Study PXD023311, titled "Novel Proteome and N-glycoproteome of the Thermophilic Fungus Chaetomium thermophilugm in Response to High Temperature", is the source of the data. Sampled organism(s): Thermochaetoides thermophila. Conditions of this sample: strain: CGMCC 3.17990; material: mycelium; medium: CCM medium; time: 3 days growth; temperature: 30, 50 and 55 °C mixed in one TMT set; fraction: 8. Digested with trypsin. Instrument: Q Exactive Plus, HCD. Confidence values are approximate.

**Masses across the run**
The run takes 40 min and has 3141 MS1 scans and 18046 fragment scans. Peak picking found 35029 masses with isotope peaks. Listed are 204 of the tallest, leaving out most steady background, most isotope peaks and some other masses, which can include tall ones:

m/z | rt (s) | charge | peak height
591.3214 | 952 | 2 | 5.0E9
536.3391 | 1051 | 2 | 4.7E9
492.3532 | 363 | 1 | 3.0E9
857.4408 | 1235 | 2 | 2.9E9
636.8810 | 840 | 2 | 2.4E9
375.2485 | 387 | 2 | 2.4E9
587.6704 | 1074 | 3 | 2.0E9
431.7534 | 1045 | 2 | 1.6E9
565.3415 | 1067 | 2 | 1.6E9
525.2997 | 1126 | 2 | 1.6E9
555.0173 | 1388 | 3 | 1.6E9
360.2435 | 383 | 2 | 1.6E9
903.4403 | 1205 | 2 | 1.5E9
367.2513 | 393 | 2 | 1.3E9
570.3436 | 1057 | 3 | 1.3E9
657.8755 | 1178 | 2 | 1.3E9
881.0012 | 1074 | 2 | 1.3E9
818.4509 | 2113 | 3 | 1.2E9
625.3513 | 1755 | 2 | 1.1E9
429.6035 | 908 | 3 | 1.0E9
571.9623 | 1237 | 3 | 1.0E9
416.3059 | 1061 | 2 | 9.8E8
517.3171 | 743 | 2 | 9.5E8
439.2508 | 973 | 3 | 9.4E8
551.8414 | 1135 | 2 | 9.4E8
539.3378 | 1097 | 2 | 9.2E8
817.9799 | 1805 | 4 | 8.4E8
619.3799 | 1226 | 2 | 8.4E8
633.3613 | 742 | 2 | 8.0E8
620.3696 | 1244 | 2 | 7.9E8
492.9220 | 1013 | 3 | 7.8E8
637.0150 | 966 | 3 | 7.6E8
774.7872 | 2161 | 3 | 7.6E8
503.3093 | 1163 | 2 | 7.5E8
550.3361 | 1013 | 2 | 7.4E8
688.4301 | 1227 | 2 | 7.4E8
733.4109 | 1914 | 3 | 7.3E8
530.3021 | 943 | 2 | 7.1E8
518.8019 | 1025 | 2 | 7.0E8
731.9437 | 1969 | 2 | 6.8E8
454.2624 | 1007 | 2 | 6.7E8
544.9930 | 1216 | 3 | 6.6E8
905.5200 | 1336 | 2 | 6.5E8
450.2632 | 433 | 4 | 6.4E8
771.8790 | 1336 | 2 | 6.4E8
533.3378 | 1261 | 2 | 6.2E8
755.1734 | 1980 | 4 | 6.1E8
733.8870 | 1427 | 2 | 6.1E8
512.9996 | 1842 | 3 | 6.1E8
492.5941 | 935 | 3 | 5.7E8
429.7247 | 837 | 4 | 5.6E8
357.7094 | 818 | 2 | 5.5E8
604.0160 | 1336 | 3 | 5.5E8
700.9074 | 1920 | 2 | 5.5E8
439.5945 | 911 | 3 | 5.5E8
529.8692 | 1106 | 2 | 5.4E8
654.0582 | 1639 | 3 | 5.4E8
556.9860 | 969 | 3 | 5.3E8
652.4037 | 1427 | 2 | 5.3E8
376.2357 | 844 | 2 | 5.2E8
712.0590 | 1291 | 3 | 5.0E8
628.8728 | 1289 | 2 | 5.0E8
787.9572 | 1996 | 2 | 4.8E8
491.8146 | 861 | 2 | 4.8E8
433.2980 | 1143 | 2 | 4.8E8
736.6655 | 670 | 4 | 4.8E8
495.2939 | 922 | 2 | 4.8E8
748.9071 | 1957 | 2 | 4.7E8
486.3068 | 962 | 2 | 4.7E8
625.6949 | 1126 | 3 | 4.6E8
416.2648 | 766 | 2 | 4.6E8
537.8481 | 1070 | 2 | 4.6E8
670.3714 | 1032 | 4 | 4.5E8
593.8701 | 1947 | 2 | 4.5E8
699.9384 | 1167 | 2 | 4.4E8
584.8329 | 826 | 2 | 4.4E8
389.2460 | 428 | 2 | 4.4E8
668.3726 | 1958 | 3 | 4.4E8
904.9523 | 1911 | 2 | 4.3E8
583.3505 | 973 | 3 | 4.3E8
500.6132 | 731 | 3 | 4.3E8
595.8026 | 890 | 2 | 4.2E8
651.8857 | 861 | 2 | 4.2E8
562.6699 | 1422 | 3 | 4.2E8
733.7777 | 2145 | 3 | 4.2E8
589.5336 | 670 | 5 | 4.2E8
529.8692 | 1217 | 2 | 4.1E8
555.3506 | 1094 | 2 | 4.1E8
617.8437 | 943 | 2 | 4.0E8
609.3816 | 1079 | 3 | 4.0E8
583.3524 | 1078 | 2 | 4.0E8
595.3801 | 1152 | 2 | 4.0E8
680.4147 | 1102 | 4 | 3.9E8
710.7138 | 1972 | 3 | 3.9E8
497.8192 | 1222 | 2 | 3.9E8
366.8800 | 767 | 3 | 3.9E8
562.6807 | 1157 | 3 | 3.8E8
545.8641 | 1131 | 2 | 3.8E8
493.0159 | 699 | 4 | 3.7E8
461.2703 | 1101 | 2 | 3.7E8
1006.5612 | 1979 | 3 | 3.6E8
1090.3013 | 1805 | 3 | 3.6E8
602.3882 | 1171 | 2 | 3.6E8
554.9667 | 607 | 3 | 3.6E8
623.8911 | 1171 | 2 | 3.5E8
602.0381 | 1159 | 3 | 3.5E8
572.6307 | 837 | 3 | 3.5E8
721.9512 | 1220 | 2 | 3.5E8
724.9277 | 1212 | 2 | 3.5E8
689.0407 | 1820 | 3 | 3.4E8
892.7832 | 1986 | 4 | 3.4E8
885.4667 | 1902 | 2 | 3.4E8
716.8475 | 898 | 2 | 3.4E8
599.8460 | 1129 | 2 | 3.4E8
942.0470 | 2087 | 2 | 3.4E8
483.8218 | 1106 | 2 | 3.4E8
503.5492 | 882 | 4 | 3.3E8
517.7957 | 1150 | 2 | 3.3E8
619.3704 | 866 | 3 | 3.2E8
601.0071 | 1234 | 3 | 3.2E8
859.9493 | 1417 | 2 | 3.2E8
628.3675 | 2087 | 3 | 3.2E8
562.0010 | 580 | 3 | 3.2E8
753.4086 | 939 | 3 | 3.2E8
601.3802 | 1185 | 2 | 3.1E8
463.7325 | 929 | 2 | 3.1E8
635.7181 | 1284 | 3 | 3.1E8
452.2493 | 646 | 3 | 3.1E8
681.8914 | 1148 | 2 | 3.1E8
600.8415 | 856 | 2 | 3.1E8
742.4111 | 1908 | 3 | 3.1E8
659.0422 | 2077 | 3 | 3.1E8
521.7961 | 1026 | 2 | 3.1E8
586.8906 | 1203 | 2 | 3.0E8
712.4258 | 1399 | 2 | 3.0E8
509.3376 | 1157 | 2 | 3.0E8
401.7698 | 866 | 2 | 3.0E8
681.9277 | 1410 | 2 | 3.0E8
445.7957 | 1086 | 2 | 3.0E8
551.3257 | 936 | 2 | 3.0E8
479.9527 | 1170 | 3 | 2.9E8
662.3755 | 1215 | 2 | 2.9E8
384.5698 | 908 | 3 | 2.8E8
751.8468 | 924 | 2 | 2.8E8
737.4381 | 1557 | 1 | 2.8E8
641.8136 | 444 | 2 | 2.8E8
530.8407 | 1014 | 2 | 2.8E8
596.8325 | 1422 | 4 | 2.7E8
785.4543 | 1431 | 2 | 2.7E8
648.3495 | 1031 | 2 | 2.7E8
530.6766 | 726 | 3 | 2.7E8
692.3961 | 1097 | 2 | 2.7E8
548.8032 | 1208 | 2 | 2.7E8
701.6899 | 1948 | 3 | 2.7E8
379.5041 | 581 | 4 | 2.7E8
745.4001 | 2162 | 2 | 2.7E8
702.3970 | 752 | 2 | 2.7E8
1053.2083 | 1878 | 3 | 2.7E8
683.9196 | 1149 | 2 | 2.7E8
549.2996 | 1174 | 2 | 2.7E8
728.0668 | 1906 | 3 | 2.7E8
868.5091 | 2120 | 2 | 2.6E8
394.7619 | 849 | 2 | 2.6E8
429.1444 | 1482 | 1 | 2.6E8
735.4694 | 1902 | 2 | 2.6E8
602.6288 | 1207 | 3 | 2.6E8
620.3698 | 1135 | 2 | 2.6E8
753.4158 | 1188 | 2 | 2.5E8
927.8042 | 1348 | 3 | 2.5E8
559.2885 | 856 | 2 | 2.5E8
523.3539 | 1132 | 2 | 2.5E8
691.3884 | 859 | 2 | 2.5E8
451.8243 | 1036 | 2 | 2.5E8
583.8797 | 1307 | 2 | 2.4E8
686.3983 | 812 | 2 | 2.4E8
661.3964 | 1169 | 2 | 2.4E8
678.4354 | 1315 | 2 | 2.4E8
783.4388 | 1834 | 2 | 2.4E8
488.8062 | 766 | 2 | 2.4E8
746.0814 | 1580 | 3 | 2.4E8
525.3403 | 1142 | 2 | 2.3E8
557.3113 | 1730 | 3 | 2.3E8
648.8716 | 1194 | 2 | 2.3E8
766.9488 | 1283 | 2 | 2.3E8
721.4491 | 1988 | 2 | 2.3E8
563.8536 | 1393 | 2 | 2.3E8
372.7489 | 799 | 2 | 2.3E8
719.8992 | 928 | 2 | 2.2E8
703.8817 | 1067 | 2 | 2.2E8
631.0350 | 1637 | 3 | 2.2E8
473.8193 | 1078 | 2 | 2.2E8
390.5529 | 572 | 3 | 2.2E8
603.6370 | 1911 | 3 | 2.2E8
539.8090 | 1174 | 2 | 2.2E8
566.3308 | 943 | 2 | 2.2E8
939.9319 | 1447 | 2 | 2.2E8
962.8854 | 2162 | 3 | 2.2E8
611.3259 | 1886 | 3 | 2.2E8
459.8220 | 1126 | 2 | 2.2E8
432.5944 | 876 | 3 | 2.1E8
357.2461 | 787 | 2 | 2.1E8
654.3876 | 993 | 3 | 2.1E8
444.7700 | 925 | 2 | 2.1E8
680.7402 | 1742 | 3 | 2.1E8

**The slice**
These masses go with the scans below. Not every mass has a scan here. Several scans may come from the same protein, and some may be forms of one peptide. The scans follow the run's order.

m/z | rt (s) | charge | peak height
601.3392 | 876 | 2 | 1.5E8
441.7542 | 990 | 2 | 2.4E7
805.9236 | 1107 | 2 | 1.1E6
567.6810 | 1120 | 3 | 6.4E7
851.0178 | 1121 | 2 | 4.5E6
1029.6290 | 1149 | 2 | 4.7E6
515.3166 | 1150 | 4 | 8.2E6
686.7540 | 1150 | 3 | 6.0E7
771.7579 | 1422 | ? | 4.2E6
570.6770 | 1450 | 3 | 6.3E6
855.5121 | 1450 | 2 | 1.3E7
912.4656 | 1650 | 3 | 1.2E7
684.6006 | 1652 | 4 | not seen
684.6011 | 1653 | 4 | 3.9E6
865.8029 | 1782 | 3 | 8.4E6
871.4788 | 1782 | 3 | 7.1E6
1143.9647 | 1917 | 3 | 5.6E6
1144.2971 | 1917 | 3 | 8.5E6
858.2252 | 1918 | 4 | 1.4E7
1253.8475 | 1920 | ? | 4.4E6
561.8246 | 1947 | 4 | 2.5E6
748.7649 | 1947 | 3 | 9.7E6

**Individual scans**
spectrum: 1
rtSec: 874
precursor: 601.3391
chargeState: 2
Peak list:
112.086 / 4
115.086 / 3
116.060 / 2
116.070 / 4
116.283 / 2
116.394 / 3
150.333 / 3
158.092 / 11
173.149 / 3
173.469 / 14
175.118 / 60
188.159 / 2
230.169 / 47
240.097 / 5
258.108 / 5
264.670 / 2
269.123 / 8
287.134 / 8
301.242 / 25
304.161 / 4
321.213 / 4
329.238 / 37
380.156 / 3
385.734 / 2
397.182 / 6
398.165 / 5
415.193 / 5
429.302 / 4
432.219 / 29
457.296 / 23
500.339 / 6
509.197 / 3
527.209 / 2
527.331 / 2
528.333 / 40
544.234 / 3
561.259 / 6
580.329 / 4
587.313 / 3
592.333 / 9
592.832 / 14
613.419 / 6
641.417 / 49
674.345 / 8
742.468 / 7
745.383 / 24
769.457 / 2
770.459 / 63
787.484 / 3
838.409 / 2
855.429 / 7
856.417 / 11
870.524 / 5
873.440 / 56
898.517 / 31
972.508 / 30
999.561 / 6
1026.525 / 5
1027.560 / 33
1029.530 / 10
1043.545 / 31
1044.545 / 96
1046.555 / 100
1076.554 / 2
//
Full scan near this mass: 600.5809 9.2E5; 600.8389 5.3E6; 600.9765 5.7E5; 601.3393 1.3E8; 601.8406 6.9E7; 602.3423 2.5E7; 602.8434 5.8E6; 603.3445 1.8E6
Top candidate: [TMT6plex]-VQALEQER
Certainty: 0.99
Lower-ranked matches: none
Marked peaks:
- 112.086: Imm-R-NH3
- 158.092: y1-NH3
- 175.118: y1
- 230.169: tag ion
- 240.097: int. EQ-H2O
- 258.108: int. EQ
- 287.134: y2-NH3
- 301.242: a1
- 304.161: y2
- 329.238: b1
- 415.193: y3-NH3
- 429.302: a2
- 432.219: y3
- 457.296: b2
- 500.339: a3
- 528.333: b3
- 544.234: y4-NH3
- 561.259: y4
- 592.333: p-H2O++
- 613.419: a4
- 641.417: b4
- 674.345: y5
- 742.468: a5
- 745.383: y6
- 770.459: b5
- 855.429: y7-H2O
- 856.417: y7-NH3
- 870.524: a6
- 873.440: y7
- 898.517: b6
- 999.561: a7
- 1027.560: b7

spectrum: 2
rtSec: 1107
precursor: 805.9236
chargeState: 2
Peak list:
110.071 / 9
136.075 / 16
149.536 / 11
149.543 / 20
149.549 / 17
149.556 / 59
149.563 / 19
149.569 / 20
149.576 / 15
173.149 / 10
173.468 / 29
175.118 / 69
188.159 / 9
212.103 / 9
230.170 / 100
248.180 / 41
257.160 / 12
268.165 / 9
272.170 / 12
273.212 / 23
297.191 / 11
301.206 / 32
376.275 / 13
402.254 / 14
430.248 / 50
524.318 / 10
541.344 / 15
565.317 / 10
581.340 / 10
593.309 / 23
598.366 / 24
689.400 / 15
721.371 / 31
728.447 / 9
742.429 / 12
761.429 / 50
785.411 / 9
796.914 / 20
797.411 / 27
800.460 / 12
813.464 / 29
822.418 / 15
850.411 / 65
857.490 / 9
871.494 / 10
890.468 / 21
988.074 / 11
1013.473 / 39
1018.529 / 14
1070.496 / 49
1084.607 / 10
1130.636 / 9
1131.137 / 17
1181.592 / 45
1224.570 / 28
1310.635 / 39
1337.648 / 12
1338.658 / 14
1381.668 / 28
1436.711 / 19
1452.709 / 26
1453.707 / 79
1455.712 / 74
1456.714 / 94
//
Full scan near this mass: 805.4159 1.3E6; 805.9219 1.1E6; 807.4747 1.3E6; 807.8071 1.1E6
Top candidate: [TMT6plex]-AEYQEYGPGIVR
Certainty: 0.99
Lower-ranked matches: none
Marked peaks:
- 136.075: Imm-Y
- 175.118: y1
- 212.103: int. GPG
- 230.170: tag ion
- 257.160: y2-NH3
- 268.165: int. PGI
- 273.212: a1
- 301.206: b1
- 402.254: a2
- 430.248: b2
- 524.318: y5-NH3
- 541.344: y5
- 565.317: a3
- 581.340: y6-NH3
- 593.309: b3
- 598.366: y6
- 721.371: b4
- 761.429: y7
- 796.914: p-H2O++
- 797.411: p-NH3++
- 822.418: a5
- 850.411: b5
- 890.468: y8
- 1013.473: b6
- 1018.529: y9
- 1070.496: b7
- 1181.592: y10
- 1224.570: b9
- 1310.635: y11
- 1337.648: b10
- 1338.658: b10 isotope
- 1436.711: b11

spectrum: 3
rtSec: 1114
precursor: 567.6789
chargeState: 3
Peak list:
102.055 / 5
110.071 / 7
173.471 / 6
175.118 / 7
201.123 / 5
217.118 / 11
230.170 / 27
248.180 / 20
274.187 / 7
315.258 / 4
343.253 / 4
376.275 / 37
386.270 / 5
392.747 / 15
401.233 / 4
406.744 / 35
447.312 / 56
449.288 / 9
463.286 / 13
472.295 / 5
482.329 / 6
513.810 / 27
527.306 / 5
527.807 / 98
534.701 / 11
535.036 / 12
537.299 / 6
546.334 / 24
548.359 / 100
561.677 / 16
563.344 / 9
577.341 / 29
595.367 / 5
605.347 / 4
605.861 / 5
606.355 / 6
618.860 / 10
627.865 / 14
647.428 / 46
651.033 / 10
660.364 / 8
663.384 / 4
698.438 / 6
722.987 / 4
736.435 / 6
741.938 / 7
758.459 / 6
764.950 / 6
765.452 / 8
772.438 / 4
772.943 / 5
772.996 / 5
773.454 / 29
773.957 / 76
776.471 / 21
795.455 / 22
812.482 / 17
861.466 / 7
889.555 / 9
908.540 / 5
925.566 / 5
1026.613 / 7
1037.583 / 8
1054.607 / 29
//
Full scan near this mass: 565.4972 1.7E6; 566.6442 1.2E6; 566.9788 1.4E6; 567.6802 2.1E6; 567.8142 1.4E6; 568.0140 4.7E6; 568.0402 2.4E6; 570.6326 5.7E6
Top candidate: [TMT6plex]-RLPSELEVTAK[TMT6plex]
Certainty: 0.99
Lower-ranked matches: none
Marked peaks:
- 102.055: Imm-E
- 201.123: int. VT
- 230.170: tag ion
- 376.275: y1
- 386.270: b1
- 406.744: b5++
- 447.312: y2
- 463.286: b6++
- 482.329: b2-NH3
- 527.807: b7++
- 548.359: y3
- 561.677: p-H2O+++
- 577.341: b8++
- 618.860: b9-H2O++
- 627.865: b9++
- 647.428: y4
- 663.384: b10++
- 758.459: y5-H2O
- 776.471: y5
- 795.455: b5-NH3
- 812.482: b5
- 889.555: y6
- 908.540: b6-NH3
- 925.566: b6
- 1026.613: a7
- 1037.583: b7-NH3
- 1054.607: b7

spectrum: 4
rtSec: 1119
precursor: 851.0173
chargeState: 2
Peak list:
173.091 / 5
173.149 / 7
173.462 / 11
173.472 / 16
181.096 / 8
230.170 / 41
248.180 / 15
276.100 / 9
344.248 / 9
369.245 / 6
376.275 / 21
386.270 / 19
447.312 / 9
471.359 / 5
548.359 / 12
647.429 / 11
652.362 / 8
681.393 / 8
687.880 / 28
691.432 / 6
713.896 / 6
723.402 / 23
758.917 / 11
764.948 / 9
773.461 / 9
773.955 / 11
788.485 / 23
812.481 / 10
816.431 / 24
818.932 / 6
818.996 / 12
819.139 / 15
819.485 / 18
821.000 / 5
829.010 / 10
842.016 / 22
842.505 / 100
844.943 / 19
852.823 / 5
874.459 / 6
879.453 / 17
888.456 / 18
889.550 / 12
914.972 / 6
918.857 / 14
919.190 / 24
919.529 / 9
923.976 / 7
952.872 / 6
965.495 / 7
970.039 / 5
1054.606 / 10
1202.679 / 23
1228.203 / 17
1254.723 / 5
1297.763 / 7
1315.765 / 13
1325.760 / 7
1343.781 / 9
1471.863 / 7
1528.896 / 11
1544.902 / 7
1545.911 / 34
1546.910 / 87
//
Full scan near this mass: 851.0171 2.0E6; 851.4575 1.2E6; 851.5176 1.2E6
Same neutral mass as scan 3, in a different charge state and at about the same time. Shared peaks include that scan's b1, b5, b7, y1, y2, y3, y4 and y6.
Top candidate: [TMT6plex]-RLPSELEVTAK[TMT6plex]
Certainty: 0.99
Lower-ranked matches: none
Marked peaks:
- 230.170: tag ion
- 376.275: y1
- 386.270: b1
- 447.312: y2
- 471.359: a2
- 548.359: y3
- 647.429: y4
- 812.481: b5
- 842.016: p-H2O++
- 842.505: p-NH3++
- 889.550: y6
- 1054.606: b7
- 1202.679: y9
- 1254.723: b9
- 1297.763: y10-H2O
- 1315.765: y10
- 1325.760: b10

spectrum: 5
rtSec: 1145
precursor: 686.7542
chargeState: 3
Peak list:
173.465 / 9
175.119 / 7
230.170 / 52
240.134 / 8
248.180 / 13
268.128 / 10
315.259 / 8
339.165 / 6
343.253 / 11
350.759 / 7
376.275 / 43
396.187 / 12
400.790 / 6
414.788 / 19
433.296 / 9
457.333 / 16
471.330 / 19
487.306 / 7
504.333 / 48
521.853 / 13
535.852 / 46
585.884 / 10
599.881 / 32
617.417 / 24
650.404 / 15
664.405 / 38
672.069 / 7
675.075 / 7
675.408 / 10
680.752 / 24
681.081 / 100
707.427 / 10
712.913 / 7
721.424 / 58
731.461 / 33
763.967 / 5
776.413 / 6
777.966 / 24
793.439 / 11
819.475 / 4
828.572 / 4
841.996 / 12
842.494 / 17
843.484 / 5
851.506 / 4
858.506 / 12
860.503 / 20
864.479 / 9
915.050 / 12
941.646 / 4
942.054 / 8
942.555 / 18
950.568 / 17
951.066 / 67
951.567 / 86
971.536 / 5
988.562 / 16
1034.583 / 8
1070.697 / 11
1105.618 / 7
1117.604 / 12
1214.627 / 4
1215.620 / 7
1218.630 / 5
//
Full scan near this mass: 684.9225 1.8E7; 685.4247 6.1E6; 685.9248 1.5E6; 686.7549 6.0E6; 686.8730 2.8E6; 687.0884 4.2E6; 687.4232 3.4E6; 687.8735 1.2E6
Top candidate: [TMT6plex]-IK[TMT6plex]QLEQENLQK[TMT6plex]
Certainty: 0.99
Lower-ranked matches: none
Marked peaks:
- 230.170: tag ion
- 315.259: a1
- 343.253: b1
- 350.759: b2++
- 376.275: y1
- 414.788: b3++
- 471.330: b4++
- 487.306: y2-NH3
- 504.333: y2
- 535.852: b5++
- 599.881: b6++
- 617.417: y3
- 664.405: b7++
- 680.752: p-H2O+++
- 681.081: p-NH3+++
- 712.913: b8-NH3++
- 721.424: b8++
- 731.461: y4
- 777.966: b9++
- 828.572: b3
- 841.996: b10++
- 842.494: y5-H2O
- 843.484: y5-NH3
- 858.506: y10++
- 860.503: y5
- 941.646: b4
- 971.536: y6-NH3
- 988.562: y6
- 1070.697: b5
- 1117.604: y7

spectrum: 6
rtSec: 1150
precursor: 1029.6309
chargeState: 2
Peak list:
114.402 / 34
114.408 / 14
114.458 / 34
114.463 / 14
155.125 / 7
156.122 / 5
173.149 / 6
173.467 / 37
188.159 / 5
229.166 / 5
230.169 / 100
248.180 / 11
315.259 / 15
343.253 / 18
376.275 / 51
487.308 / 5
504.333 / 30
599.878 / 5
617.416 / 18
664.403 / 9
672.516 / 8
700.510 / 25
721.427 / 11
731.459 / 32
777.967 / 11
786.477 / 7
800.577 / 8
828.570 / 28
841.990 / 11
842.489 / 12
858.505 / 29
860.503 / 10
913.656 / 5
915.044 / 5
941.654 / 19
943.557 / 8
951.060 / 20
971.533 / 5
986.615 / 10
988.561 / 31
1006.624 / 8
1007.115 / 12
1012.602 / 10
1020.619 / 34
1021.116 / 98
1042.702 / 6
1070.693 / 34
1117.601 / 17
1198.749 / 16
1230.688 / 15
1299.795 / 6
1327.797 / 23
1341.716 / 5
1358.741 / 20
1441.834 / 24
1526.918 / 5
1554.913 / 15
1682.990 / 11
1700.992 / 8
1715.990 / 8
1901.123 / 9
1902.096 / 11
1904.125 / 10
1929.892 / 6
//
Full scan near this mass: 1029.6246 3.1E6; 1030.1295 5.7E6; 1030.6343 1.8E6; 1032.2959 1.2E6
Same neutral mass as scan 5, at another charge and at about the same time. Shared peaks include scan 5's y1, y2, y3, y4, y5, y6, y7 and y10++.
Top candidate: [TMT6plex]-IK[TMT6plex]QLEQENLQK[TMT6plex]
Certainty: 0.99
Lower-ranked matches: none
Marked peaks:
- 230.169: tag ion
- 315.259: a1
- 343.253: b1
- 376.275: y1
- 487.308: y2-NH3
- 504.333: y2
- 599.878: b6++
- 617.416: y3
- 664.403: b7++
- 672.516: a2
- 700.510: b2
- 721.427: b8++
- 731.459: y4
- 777.967: b9++
- 800.577: a3
- 828.570: b3
- 841.990: b10++
- 842.489: y5-H2O
- 858.505: y10++
- 860.503: y5
- 913.656: a4
- 941.654: b4
- 971.533: y6-NH3
- 988.561: y6
- 1020.619: p-H2O++
- 1021.116: p-NH3++
- 1042.702: a5
- 1070.693: b5
- 1117.601: y7
- 1198.749: b6
- 1230.688: y8
- 1299.795: a7
- 1327.797: b7
- 1341.716: y9-NH3
- 1358.741: y9
- 1441.834: b8
- 1526.918: a9
- 1554.913: b9
- 1682.990: b10
- 1715.990: y10

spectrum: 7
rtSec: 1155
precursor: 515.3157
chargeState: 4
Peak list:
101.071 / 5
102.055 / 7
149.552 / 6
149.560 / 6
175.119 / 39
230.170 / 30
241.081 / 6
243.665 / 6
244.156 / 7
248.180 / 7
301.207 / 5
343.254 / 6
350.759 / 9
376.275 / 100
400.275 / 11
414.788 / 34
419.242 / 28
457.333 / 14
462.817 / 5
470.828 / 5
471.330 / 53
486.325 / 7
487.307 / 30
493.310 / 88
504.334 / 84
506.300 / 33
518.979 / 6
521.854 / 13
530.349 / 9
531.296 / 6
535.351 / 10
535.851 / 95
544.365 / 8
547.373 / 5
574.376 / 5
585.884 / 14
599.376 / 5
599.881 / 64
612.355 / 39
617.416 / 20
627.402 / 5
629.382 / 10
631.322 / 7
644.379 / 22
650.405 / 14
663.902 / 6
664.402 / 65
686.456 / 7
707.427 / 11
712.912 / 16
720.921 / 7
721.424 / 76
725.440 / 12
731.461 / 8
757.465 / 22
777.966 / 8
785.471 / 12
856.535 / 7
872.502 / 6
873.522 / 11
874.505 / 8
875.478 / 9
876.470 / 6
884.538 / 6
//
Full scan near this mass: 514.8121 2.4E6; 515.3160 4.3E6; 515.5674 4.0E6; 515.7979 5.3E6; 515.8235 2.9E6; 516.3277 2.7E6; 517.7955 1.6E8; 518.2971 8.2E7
Same neutral mass as scan 5, at another charge and at about the same time. The peaks in common include that scan's b6++, b7++, b8++, b9++, y1, y2, y3 and y4.
Top candidate: [TMT6plex]-IK[TMT6plex]QLEQENLQK[TMT6plex]
Certainty: 0.99
Lower-ranked matches: none
Marked peaks:
- 101.071: Imm-Q
- 102.055: Imm-E
- 230.170: tag ion
- 244.156: y2-NH3++
- 343.254: b1
- 350.759: b2++
- 376.275: y1
- 414.788: b3++
- 462.817: b4-NH3++
- 471.330: b4++
- 486.325: y2-H2O
- 487.307: y2-NH3
- 504.334: y2
- 535.851: b5++
- 599.881: b6++
- 617.416: y3
- 664.402: b7++
- 712.912: b8-NH3++
- 721.424: b8++
- 731.461: y4
- 777.966: b9++

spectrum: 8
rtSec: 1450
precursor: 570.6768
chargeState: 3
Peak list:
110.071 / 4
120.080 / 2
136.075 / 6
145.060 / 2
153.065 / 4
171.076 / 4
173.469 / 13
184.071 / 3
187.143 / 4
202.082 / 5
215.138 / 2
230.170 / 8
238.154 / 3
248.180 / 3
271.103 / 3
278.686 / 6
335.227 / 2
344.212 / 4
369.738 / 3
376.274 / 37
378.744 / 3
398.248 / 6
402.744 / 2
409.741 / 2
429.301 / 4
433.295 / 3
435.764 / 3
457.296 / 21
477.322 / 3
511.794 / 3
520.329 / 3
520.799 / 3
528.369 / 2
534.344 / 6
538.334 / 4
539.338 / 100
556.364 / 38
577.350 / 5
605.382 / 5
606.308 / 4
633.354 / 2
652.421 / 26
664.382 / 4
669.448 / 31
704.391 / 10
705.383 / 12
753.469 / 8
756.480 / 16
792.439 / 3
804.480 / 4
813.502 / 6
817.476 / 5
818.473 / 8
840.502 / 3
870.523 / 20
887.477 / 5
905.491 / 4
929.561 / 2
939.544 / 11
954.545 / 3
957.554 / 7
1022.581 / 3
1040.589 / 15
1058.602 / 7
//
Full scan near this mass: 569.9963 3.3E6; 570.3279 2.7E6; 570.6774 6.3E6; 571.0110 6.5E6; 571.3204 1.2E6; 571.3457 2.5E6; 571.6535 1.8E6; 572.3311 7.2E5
Top candidate: [TMT6plex]-NIVLSGGSTLYK[TMT6plex]
Certainty: 0.99
Lower-ranked matches: none
Marked peaks:
- 136.075: Imm-Y
- 145.060: int. SG
- 184.071: int. SGG-H2O
- 187.143: int. TL-CO
- 202.082: int. SGG
- 215.138: int. TL
- 230.170: tag ion
- 344.212: b1
- 376.274: y1
- 429.301: a2
- 457.296: b2
- 528.369: a3
- 539.338: y2
- 556.364: b3
- 652.421: y3
- 669.448: b4
- 753.469: y4
- 756.480: b5
- 813.502: b6
- 840.502: y5
- 870.523: b7
- 929.561: a8
- 939.544: b8-H2O
- 954.545: y7
- 957.554: b8
- 1040.589: b9-H2O
- 1058.602: b9
Likely interfering peptide: [TMT6plex]-GQFAALVGASGSGK[TMT6plex]/3 at m/z 570.00, with y2 433.295, y3 520.329, y4 577.350, b4 633.354, y5 664.382, b5 704.391, y7 792.439, b6 817.476

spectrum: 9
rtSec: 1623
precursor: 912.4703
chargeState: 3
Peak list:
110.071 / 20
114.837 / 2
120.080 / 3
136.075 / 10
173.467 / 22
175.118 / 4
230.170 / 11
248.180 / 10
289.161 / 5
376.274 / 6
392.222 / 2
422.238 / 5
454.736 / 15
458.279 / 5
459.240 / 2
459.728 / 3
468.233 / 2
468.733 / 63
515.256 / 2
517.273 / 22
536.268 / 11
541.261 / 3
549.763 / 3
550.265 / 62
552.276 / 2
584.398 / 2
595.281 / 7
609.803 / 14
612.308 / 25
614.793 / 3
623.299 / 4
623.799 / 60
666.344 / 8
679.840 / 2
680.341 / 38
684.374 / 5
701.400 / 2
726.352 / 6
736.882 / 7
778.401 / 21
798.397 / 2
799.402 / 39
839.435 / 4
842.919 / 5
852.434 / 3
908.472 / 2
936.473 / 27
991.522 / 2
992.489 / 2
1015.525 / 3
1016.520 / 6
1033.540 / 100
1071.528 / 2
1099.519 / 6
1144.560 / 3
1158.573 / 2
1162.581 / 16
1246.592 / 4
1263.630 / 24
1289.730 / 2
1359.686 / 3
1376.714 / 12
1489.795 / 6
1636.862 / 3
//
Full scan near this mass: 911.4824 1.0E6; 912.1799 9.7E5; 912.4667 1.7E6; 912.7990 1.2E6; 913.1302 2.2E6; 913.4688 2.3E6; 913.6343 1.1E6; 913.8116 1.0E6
Top candidate: [TMT6plex]-VEPEDHYFLLTEPPLNPPENR
Certainty: 0.90
Lower-ranked matches: none
Marked peaks:
- 110.071: Imm-H
- 120.080: Imm-F
- 136.075: Imm-Y
- 175.118: y1
- 230.170: tag ion
- 289.161: y2
- 422.238: int. PPLN
- 458.279: b2
- 459.728: b6-H2O++
- 468.733: b6++
- 515.256: y4
- 517.273: y9++
- 541.261: b7-H2O++
- 550.265: b7++
- 595.281: y5-NH3
- 612.308: y5
- 614.793: b8-H2O++
- 623.799: b8++
- 680.341: b9++
- 684.374: b4
- 726.352: y6
- 736.882: b10++
- 778.401: b11-H2O++
- 799.402: b5
- 839.435: y7
- 842.919: b12-H2O++
- 1015.525: y9-H2O
- 1016.520: y9-NH3
- 1033.540: y9
- 1071.528: a7
- 1099.519: b7
- 1162.581: y10
- 1246.592: b8
- 1263.630: y11
- 1359.686: b9
- 1376.714: y12
- 1489.795: y13
- 1636.862: y14

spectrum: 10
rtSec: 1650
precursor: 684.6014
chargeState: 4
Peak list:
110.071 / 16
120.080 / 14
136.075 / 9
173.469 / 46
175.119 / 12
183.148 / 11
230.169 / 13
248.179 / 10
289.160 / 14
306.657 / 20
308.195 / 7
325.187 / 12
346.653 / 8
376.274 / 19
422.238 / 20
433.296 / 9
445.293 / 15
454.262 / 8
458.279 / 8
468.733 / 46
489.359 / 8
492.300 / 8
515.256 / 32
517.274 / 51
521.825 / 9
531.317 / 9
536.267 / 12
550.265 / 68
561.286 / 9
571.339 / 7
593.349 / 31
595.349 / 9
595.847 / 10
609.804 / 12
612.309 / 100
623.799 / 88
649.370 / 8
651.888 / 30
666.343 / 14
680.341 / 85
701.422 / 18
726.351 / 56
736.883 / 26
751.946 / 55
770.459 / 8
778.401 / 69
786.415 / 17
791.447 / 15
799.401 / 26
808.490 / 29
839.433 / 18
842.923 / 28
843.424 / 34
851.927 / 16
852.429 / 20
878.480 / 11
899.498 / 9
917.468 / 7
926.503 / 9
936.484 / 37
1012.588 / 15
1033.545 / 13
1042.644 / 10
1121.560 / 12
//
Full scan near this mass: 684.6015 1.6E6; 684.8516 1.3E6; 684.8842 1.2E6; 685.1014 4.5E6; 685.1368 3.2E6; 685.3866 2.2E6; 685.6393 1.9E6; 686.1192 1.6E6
The same neutral mass as scan 9, at another charge and at about the same time. Shared peaks include that scan's y1, y2, y4, y5, y6, y7, y9 and y9++.
Top candidate: [TMT6plex]-VEPEDHYFLLTEPPLNPPENR
Certainty: 0.99
Lower-ranked matches: none
Marked peaks:
- 110.071: Imm-H
- 120.080: Imm-F
- 136.075: Imm-Y
- 175.119: y1
- 230.169: tag ion
- 289.160: y2
- 306.657: y5++
- 308.195: int. PPL
- 325.187: int. PLN
- 422.238: int. PPLN
- 458.279: b2
- 468.733: b6++
- 515.256: y4
- 517.274: y9++
- 550.265: b7++
- 612.309: y5
- 623.799: b8++
- 680.341: b9++
- 726.351: y6
- 736.883: b10++
- 778.401: b11-H2O++
- 799.401: b5
- 839.433: y7
- 842.923: b12-H2O++
- 843.424: b12-H2O++ isotope
- 851.927: b12++
- 852.429: b12++ isotope
- 936.484: y8
- 1033.545: y9
Likely interfering peptide: [TMT6plex]-VYTPTSNEITVLQGDK[TMT6plex]PIFR/4 at m/z 684.89, with b2 492.300, b3 593.349, b5 791.447, b6 878.480, b8 1121.560

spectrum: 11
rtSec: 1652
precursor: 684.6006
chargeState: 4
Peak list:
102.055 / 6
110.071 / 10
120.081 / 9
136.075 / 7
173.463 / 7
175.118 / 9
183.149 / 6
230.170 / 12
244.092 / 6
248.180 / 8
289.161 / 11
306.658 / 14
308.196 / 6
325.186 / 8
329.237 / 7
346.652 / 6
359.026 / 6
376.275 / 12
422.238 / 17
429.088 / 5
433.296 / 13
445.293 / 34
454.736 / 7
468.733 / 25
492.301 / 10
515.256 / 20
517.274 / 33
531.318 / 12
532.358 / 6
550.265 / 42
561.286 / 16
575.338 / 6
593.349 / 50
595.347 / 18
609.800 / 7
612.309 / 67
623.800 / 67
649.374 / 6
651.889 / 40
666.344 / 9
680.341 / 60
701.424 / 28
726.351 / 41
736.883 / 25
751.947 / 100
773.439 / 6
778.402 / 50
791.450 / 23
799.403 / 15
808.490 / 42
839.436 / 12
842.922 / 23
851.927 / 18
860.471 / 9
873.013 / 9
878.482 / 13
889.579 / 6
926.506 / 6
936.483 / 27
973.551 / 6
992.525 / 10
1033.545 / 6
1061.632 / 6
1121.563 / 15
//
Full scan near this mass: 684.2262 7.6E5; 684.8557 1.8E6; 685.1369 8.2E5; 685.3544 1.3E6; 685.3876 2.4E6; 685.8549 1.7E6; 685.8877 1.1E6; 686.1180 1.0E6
The same precursor as scan 10 and at about the same time. Recurring here: that scan's y4, y5, y5++, y6, y7, y8, y9 and y9++.
Top candidate: [TMT6plex]-VEPEDHYFLLTEPPLNPPENR
Certainty: 0.99
Lower-ranked matches: none
Marked peaks:
- 102.055: Imm-E
- 110.071: Imm-H
- 120.081: Imm-F
- 136.075: Imm-Y
- 175.118: y1
- 230.170: tag ion
- 244.092: int. EN
- 289.161: y2
- 306.658: y5++
- 308.196: int. PPL
- 325.186: int. PLN
- 329.237: b1
- 422.238: int. PPLN
- 468.733: b6++
- 515.256: y4
- 517.274: y9++
- 550.265: b7++
- 612.309: y5
- 623.800: b8++
- 680.341: b9++
- 726.351: y6
- 736.883: b10++
- 778.402: b11-H2O++
- 799.403: b5
- 839.436: y7
- 842.922: b12-H2O++
- 851.927: b12++
- 936.483: y8
- 1033.545: y9
Likely interfering peptide: [TMT6plex]-VYTPTSNEITVLQGDK[TMT6plex]PIFR/4 at m/z 684.89, with b2 492.301, b3 593.349, b5 791.450, b6 878.482, y5 889.579, b7 992.525, y7 1061.632, b8 1121.563

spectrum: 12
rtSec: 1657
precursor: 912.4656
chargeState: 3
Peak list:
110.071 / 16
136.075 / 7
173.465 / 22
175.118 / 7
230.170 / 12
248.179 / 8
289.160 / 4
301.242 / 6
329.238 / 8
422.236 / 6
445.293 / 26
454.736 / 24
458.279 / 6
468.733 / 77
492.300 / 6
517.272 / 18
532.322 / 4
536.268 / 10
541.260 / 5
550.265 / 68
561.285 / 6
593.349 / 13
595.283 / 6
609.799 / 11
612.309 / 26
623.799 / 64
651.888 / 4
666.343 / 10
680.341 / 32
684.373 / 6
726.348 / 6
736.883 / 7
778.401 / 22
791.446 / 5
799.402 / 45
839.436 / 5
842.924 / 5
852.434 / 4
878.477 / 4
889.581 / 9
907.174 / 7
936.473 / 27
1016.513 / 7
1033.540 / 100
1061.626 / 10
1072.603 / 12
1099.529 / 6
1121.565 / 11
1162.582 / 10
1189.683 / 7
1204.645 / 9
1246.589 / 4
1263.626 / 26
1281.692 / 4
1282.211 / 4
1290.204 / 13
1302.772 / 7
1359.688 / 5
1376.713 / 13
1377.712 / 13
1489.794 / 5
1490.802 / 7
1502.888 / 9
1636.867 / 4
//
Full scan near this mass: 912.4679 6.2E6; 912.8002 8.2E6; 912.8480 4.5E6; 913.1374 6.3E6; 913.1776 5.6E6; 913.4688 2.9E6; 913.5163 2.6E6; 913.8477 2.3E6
The same neutral mass as scan 10, in a different charge state and at about the same time. Recurring here: scan 10's b10++, y1, y2, y5, y6, y7, y9 and y9++.
Top candidate: [TMT6plex]-VEPEDHYFLLTEPPLNPPENR
Certainty: 0.99
Lower-ranked matches: none
Marked peaks:
- 110.071: Imm-H
- 136.075: Imm-Y
- 175.118: y1
- 230.170: tag ion
- 289.160: y2
- 301.242: a1
- 329.238: b1
- 422.236: int. PPLN
- 458.279: b2
- 468.733: b6++
- 517.272: y9++
- 541.260: b7-H2O++
- 550.265: b7++
- 595.283: y5-NH3
- 612.309: y5
- 623.799: b8++
- 680.341: b9++
- 684.373: b4
- 726.348: y6
- 736.883: b10++
- 778.401: b11-H2O++
- 799.402: b5
- 839.436: y7
- 842.924: b12-H2O++
- 1016.513: y9-NH3
- 1033.540: y9
- 1099.529: b7
- 1162.582: y10
- 1246.589: b8
- 1263.626: y11
- 1359.688: b9
- 1376.713: y12
- 1377.712: y12 isotope
- 1489.794: y13
- 1490.802: y13 isotope
- 1636.867: y14

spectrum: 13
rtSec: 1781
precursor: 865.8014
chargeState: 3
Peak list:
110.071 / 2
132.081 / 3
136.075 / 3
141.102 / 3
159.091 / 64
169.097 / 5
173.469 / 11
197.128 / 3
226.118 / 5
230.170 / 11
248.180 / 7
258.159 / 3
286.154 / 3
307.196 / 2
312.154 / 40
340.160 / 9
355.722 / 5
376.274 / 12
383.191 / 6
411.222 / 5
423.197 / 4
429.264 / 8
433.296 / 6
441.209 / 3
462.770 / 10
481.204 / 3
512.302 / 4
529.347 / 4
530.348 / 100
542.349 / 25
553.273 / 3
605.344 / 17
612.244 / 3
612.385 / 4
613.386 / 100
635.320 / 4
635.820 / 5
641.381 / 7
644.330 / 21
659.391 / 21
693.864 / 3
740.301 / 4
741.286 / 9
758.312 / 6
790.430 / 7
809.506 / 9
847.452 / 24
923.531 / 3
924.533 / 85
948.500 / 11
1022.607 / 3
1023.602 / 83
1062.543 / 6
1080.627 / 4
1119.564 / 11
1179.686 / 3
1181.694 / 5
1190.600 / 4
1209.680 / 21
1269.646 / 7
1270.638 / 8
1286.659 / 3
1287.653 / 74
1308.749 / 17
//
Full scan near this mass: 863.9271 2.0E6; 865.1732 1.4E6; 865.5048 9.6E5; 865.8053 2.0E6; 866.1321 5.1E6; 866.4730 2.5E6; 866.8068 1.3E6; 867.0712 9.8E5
Top candidate: [TMT6plex]-AGAIAPVDVWVPAGNTGMEPGK[TMT6plex]
Certainty: 0.99
Lower-ranked matches: none
Marked peaks:
- 141.102: int. AP-CO
- 159.091: Imm-W
- 169.097: int. AP
- 197.128: int. PV
- 226.118: int. PAG
- 230.170: tag ion
- 258.159: int. VW-CO
- 286.154: int. VW
- 312.154: int. PVD
- 340.160: int. PAGN
- 376.274: y1
- 383.191: int. APVD
- 411.222: int. PVDV
- 429.264: b3
- 433.296: y2
- 441.209: int. PAGNT
- 530.348: y3
- 542.349: b4
- 613.386: b5
- 635.320: y11-H2O++
- 635.820: y11-NH3++
- 641.381: y4-H2O
- 644.330: y11++
- 659.391: y4
- 693.864: y12++
- 790.430: y5
- 809.506: b7
- 847.452: y6
- 924.533: b8
- 948.500: y7
- 1023.602: b9
- 1062.543: y8
- 1119.564: y9
- 1190.600: y10
- 1209.680: b10
- 1269.646: y11-H2O
- 1270.638: y11-NH3
- 1287.653: y11
- 1308.749: b11

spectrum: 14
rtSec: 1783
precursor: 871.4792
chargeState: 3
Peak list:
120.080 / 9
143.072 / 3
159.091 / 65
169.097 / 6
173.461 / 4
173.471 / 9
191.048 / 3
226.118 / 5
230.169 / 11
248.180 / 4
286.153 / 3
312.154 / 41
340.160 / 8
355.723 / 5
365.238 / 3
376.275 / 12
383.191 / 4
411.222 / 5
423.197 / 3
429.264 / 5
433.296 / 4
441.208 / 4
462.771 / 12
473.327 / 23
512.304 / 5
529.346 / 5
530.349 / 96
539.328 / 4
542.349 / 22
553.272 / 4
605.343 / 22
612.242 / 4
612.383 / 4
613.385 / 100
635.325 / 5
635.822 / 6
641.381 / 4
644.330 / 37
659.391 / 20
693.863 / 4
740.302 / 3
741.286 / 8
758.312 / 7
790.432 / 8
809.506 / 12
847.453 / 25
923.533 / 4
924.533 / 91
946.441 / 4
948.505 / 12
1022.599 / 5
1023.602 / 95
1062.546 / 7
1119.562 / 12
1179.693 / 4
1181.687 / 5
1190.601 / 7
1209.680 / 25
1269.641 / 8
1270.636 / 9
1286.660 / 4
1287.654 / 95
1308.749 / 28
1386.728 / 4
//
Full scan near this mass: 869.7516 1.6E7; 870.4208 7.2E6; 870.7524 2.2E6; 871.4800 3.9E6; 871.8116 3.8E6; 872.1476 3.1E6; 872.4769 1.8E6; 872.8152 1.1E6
Top candidate: [TMT6plex]-AGAIAPVDVW[Oxidation]VPAGNTGMEPGK[TMT6plex] picked at isotope +1
Certainty: 0.70
Lower-ranked matches: [TMT6plex]-AGAIAPVDVWVP[Oxidation]AGNTGMEPGK[TMT6plex] picked at isotope +1 (0.20)
The doubt is over which residue is modified.
Marked peaks (best match):
- 159.091: Imm-W
- 169.097: int. AP
- 226.118: int. PAG
- 230.169: tag ion
- 312.154: int. PVD
- 340.160: int. PAGN
- 376.275: y1
- 383.191: int. APVD
- 411.222: int. PVDV
- 429.264: b3
- 433.296: y2
- 441.208: int. PAGNT
- 530.349: y3
- 542.349: b4
- 613.385: b5
- 635.325: y11-H2O++
- 635.822: y11-NH3++
- 641.381: y4-H2O
- 644.330: y11++
- 659.391: y4
- 693.863: y12++
- 790.432: y5
- 809.506: b7
- 847.453: y6
- 924.533: b8
- 948.505: y7
- 1023.602: b9
- 1062.546: y8
- 1119.562: y9
- 1190.601: y10
- 1269.641: y11-H2O
- 1270.636: y11-NH3
- 1287.654: y11
- 1386.728: y12

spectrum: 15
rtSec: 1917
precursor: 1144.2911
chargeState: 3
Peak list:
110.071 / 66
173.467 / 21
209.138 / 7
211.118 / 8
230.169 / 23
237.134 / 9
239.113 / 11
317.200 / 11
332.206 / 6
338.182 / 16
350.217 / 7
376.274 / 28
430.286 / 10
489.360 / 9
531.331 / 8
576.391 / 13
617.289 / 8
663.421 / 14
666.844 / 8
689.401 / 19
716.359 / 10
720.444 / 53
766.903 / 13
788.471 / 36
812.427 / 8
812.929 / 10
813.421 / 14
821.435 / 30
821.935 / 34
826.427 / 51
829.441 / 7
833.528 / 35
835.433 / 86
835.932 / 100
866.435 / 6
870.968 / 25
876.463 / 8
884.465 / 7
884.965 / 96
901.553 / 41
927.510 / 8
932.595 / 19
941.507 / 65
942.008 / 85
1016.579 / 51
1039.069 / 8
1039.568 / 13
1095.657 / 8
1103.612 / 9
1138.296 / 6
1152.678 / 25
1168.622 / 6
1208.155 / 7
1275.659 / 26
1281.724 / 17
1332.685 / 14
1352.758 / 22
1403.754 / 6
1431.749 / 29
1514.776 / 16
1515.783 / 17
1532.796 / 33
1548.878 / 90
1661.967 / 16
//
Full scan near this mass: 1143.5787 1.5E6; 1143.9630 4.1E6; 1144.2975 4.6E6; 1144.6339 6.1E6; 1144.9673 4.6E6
Top candidate: [TMT6plex]-SLTGTVIDSGDGVTHVIPVAEGYVIGSSIK[TMT6plex] picked at isotope +1
Certainty: 0.90
Lower-ranked matches: none
Marked peaks:
- 110.071: Imm-H
- 209.138: int. HV-CO
- 211.118: int. TH-CO
- 230.169: tag ion
- 237.134: int. HV
- 239.113: int. TH
- 317.200: b1
- 338.182: int. VTH
- 350.217: int. HVI
- 376.274: y1
- 430.286: b2
- 489.360: y2
- 531.331: b3
- 576.391: y3
- 617.289: int. PVAEGY
- 663.421: y4
- 689.401: b5
- 720.444: y5
- 788.471: b6
- 826.427: b15-H2O++
- 833.528: y6
- 835.433: b15++
- 835.932: b15++ isotope
- 884.965: b16++
- 901.553: b7
- 932.595: y7
- 941.507: b17++
- 942.008: b17++ isotope
- 1016.579: b8
- 1039.568: b19++
- 1095.657: y8
- 1103.612: b9
- 1138.296: p-NH3+++
- 1152.678: y9
- 1275.659: b11
- 1281.724: y10
- 1332.685: b12
- 1352.758: y11
- 1403.754: a13
- 1431.749: b13
- 1514.776: b14-H2O
- 1515.783: b14-H2O isotope
- 1532.796: b14
- 1548.878: y13
- 1661.967: y14

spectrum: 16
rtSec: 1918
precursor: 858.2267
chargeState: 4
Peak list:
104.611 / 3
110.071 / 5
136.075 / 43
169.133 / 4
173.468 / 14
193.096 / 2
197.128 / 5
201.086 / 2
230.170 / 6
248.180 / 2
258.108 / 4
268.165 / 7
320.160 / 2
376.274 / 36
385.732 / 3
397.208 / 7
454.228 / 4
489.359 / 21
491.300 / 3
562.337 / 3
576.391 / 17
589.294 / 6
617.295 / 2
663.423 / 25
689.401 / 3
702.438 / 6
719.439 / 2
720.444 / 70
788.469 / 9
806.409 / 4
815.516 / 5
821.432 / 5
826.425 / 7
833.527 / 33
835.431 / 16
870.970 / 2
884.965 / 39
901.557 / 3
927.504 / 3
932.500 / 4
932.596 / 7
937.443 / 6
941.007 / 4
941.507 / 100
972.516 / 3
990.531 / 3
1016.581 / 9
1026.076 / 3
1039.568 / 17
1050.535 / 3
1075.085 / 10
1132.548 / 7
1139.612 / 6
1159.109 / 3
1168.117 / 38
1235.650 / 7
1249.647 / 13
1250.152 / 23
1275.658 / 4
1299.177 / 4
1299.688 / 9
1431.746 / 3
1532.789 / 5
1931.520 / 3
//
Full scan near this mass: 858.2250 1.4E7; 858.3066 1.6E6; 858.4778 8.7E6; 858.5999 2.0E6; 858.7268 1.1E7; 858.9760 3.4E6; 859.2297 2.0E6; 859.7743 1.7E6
Top candidate: [TMT6plex]-SLTGTVIDSGDGVTHVIPVAEGYVIGSSIK[TMT6plex]
Certainty: 0.99
Lower-ranked matches: none
Marked peaks:
- 110.071: Imm-H
- 136.075: Imm-Y
- 169.133: int. PV-CO
- 197.128: int. PV
- 201.086: int. AE
- 230.170: tag ion
- 258.108: int. AEG
- 268.165: int. PVA
- 320.160: int. GYV
- 376.274: y1
- 397.208: int. PVAE
- 454.228: int. PVAEG
- 489.359: y2
- 576.391: y3
- 617.295: int. PVAEGY
- 663.423: y4
- 689.401: b5
- 702.438: y5-H2O
- 720.444: y5
- 788.469: b6
- 815.516: y6-H2O
- 826.425: b15-H2O++
- 833.527: y6
- 835.431: b15++
- 884.965: b16++
- 901.557: b7
- 932.500: b17-H2O++
- 932.596: y7
- 941.507: b17++
- 1016.581: b8
- 1039.568: b19++
- 1075.085: b20++
- 1139.612: b21++
- 1159.109: b22-H2O++
- 1168.117: b22++
- 1249.647: b23++
- 1250.152: b23++ isotope
- 1275.658: b11
- 1299.177: b24++
- 1299.688: b24++ isotope
- 1431.746: b13
- 1532.789: b14

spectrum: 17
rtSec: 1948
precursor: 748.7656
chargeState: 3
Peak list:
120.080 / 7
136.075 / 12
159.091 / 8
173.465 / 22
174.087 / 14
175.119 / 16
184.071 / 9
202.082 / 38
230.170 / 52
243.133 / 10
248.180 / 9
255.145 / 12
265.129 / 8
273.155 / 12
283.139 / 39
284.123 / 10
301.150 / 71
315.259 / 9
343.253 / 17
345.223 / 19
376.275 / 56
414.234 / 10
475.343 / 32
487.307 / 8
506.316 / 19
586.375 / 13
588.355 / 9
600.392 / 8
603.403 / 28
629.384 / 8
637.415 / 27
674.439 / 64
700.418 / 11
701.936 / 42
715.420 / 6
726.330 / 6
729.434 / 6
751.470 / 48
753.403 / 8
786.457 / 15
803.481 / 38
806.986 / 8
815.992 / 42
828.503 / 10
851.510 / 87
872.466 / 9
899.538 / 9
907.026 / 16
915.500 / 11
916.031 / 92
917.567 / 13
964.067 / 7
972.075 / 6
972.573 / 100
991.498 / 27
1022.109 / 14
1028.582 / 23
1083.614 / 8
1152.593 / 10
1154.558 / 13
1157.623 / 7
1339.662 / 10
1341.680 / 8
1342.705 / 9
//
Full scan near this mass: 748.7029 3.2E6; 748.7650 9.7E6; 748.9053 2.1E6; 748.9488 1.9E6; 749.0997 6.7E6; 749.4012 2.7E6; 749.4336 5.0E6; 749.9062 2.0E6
Top candidate: NSVLEAEVEK[TMT6plex]LEAQVK[TMT6plex]
Certainty: 0.99
Lower-ranked matches: none
Marked peaks:
- 174.087: a2
- 184.071: b2-H2O
- 202.082: b2
- 230.170: tag ion
- 243.133: int. LE
- 273.155: a3
- 283.139: b3-H2O
- 284.123: b3-NH3
- 301.150: b3
- 376.275: y1
- 414.234: b4
- 475.343: y2
- 487.307: int. EK[TMT6plex]
- 586.375: y3-NH3
- 600.392: int. EK[TMT6plex]L
- 603.403: y3
- 637.415: y7++
- 674.439: y4
- 701.936: y8++
- 715.420: int. EVEK[TMT6plex]
- 726.330: b7-NH3
- 729.434: int. EK[TMT6plex]LE
- 751.470: y9++
- 786.457: y5-NH3
- 803.481: y5
- 806.986: y10-H2O++
- 815.992: y10++
- 851.510: y11++
- 899.538: y6-NH3
- 907.026: y12-H2O++
- 916.031: y12++
- 964.067: y13-NH3++
- 972.573: y13++
- 1022.109: y14++

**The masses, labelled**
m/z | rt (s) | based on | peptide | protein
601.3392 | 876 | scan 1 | [TMT6plex]-VQALEQER | Putative tropomyosin protein (G0S7E8)
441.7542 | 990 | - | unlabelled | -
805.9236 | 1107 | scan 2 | [TMT6plex]-AEYQEYGPGIVR | Actin-related protein 3 (G0RXX3)
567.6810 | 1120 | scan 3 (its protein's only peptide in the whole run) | [TMT6plex]-RLPSELEVTAK[TMT6plex] | Acid phosphatase-like protein (G0SFT1) (rests on one peptide)
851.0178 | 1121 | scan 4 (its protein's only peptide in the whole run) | [TMT6plex]-RLPSELEVTAK[TMT6plex] | Acid phosphatase-like protein (G0SFT1) (rests on one peptide)
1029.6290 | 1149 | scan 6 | [TMT6plex]-IK[TMT6plex]QLEQENLQK[TMT6plex] | Putative tropomyosin protein (G0S7E8)
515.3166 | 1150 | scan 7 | [TMT6plex]-IK[TMT6plex]QLEQENLQK[TMT6plex] | Putative tropomyosin protein (G0S7E8)
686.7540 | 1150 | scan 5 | [TMT6plex]-IK[TMT6plex]QLEQENLQK[TMT6plex] | Putative tropomyosin protein (G0S7E8)
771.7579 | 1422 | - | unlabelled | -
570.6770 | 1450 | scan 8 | [TMT6plex]-NIVLSGGSTLYK[TMT6plex] | Actin-related protein 3 (G0RXX3)
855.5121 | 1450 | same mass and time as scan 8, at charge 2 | [TMT6plex]-NIVLSGGSTLYK[TMT6plex] | Actin-related protein 3 (G0RXX3)
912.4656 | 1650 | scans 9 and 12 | [TMT6plex]-VEPEDHYFLLTEPPLNPPENR | Actin-related protein 3 (G0RXX3)
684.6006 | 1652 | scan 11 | [TMT6plex]-VEPEDHYFLLTEPPLNPPENR | Actin-related protein 3 (G0RXX3)
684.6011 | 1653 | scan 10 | [TMT6plex]-VEPEDHYFLLTEPPLNPPENR | Actin-related protein 3 (G0RXX3)
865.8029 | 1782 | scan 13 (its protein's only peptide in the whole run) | [TMT6plex]-AGAIAPVDVWVPAGNTGMEPGK[TMT6plex] | 60S acidic ribosomal protein P0 (G0SGP3) (rests on one peptide)
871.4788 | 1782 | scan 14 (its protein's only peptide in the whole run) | [TMT6plex]-AGAIAPVDVW[Oxidation]VPAGNTGMEPGK[TMT6plex] picked at isotope +1 (site uncertain) | 60S acidic ribosomal protein P0 (G0SGP3) (rests on one peptide)
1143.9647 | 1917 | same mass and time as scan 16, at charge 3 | [TMT6plex]-SLTGTVIDSGDGVTHVIPVAEGYVIGSSIK[TMT6plex] | Actin-related protein 3 (G0RXX3)
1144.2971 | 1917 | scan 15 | [TMT6plex]-SLTGTVIDSGDGVTHVIPVAEGYVIGSSIK[TMT6plex] picked at isotope +1 | Actin-related protein 3 (G0RXX3)
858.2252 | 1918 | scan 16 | [TMT6plex]-SLTGTVIDSGDGVTHVIPVAEGYVIGSSIK[TMT6plex] | Actin-related protein 3 (G0RXX3)
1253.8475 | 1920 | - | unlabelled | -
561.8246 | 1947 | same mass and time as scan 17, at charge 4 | NSVLEAEVEK[TMT6plex]LEAQVK[TMT6plex] | Putative tropomyosin protein (G0S7E8)
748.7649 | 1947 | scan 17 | NSVLEAEVEK[TMT6plex]LEAQVK[TMT6plex] | Putative tropomyosin protein (G0S7E8)

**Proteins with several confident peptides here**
- Scans 1, 5, 6, 7 and 17: 3 peptides of Putative tropomyosin protein (CTHT_0027890, G0S7E8, Chaetomium thermophilum). These scans cover residues 29-39, 50-65 and 123-130 of its 161 residues.
- Scans 2, 8, 9, 10, 11, 12, 15 and 16: 4 peptides of Actin-related protein 3 (CTHT_0004610, G0RXX3, Chaetomium thermophilum). These scans cover residues 127-147, 186-215, 337-348 and 416-427 of its 438 residues.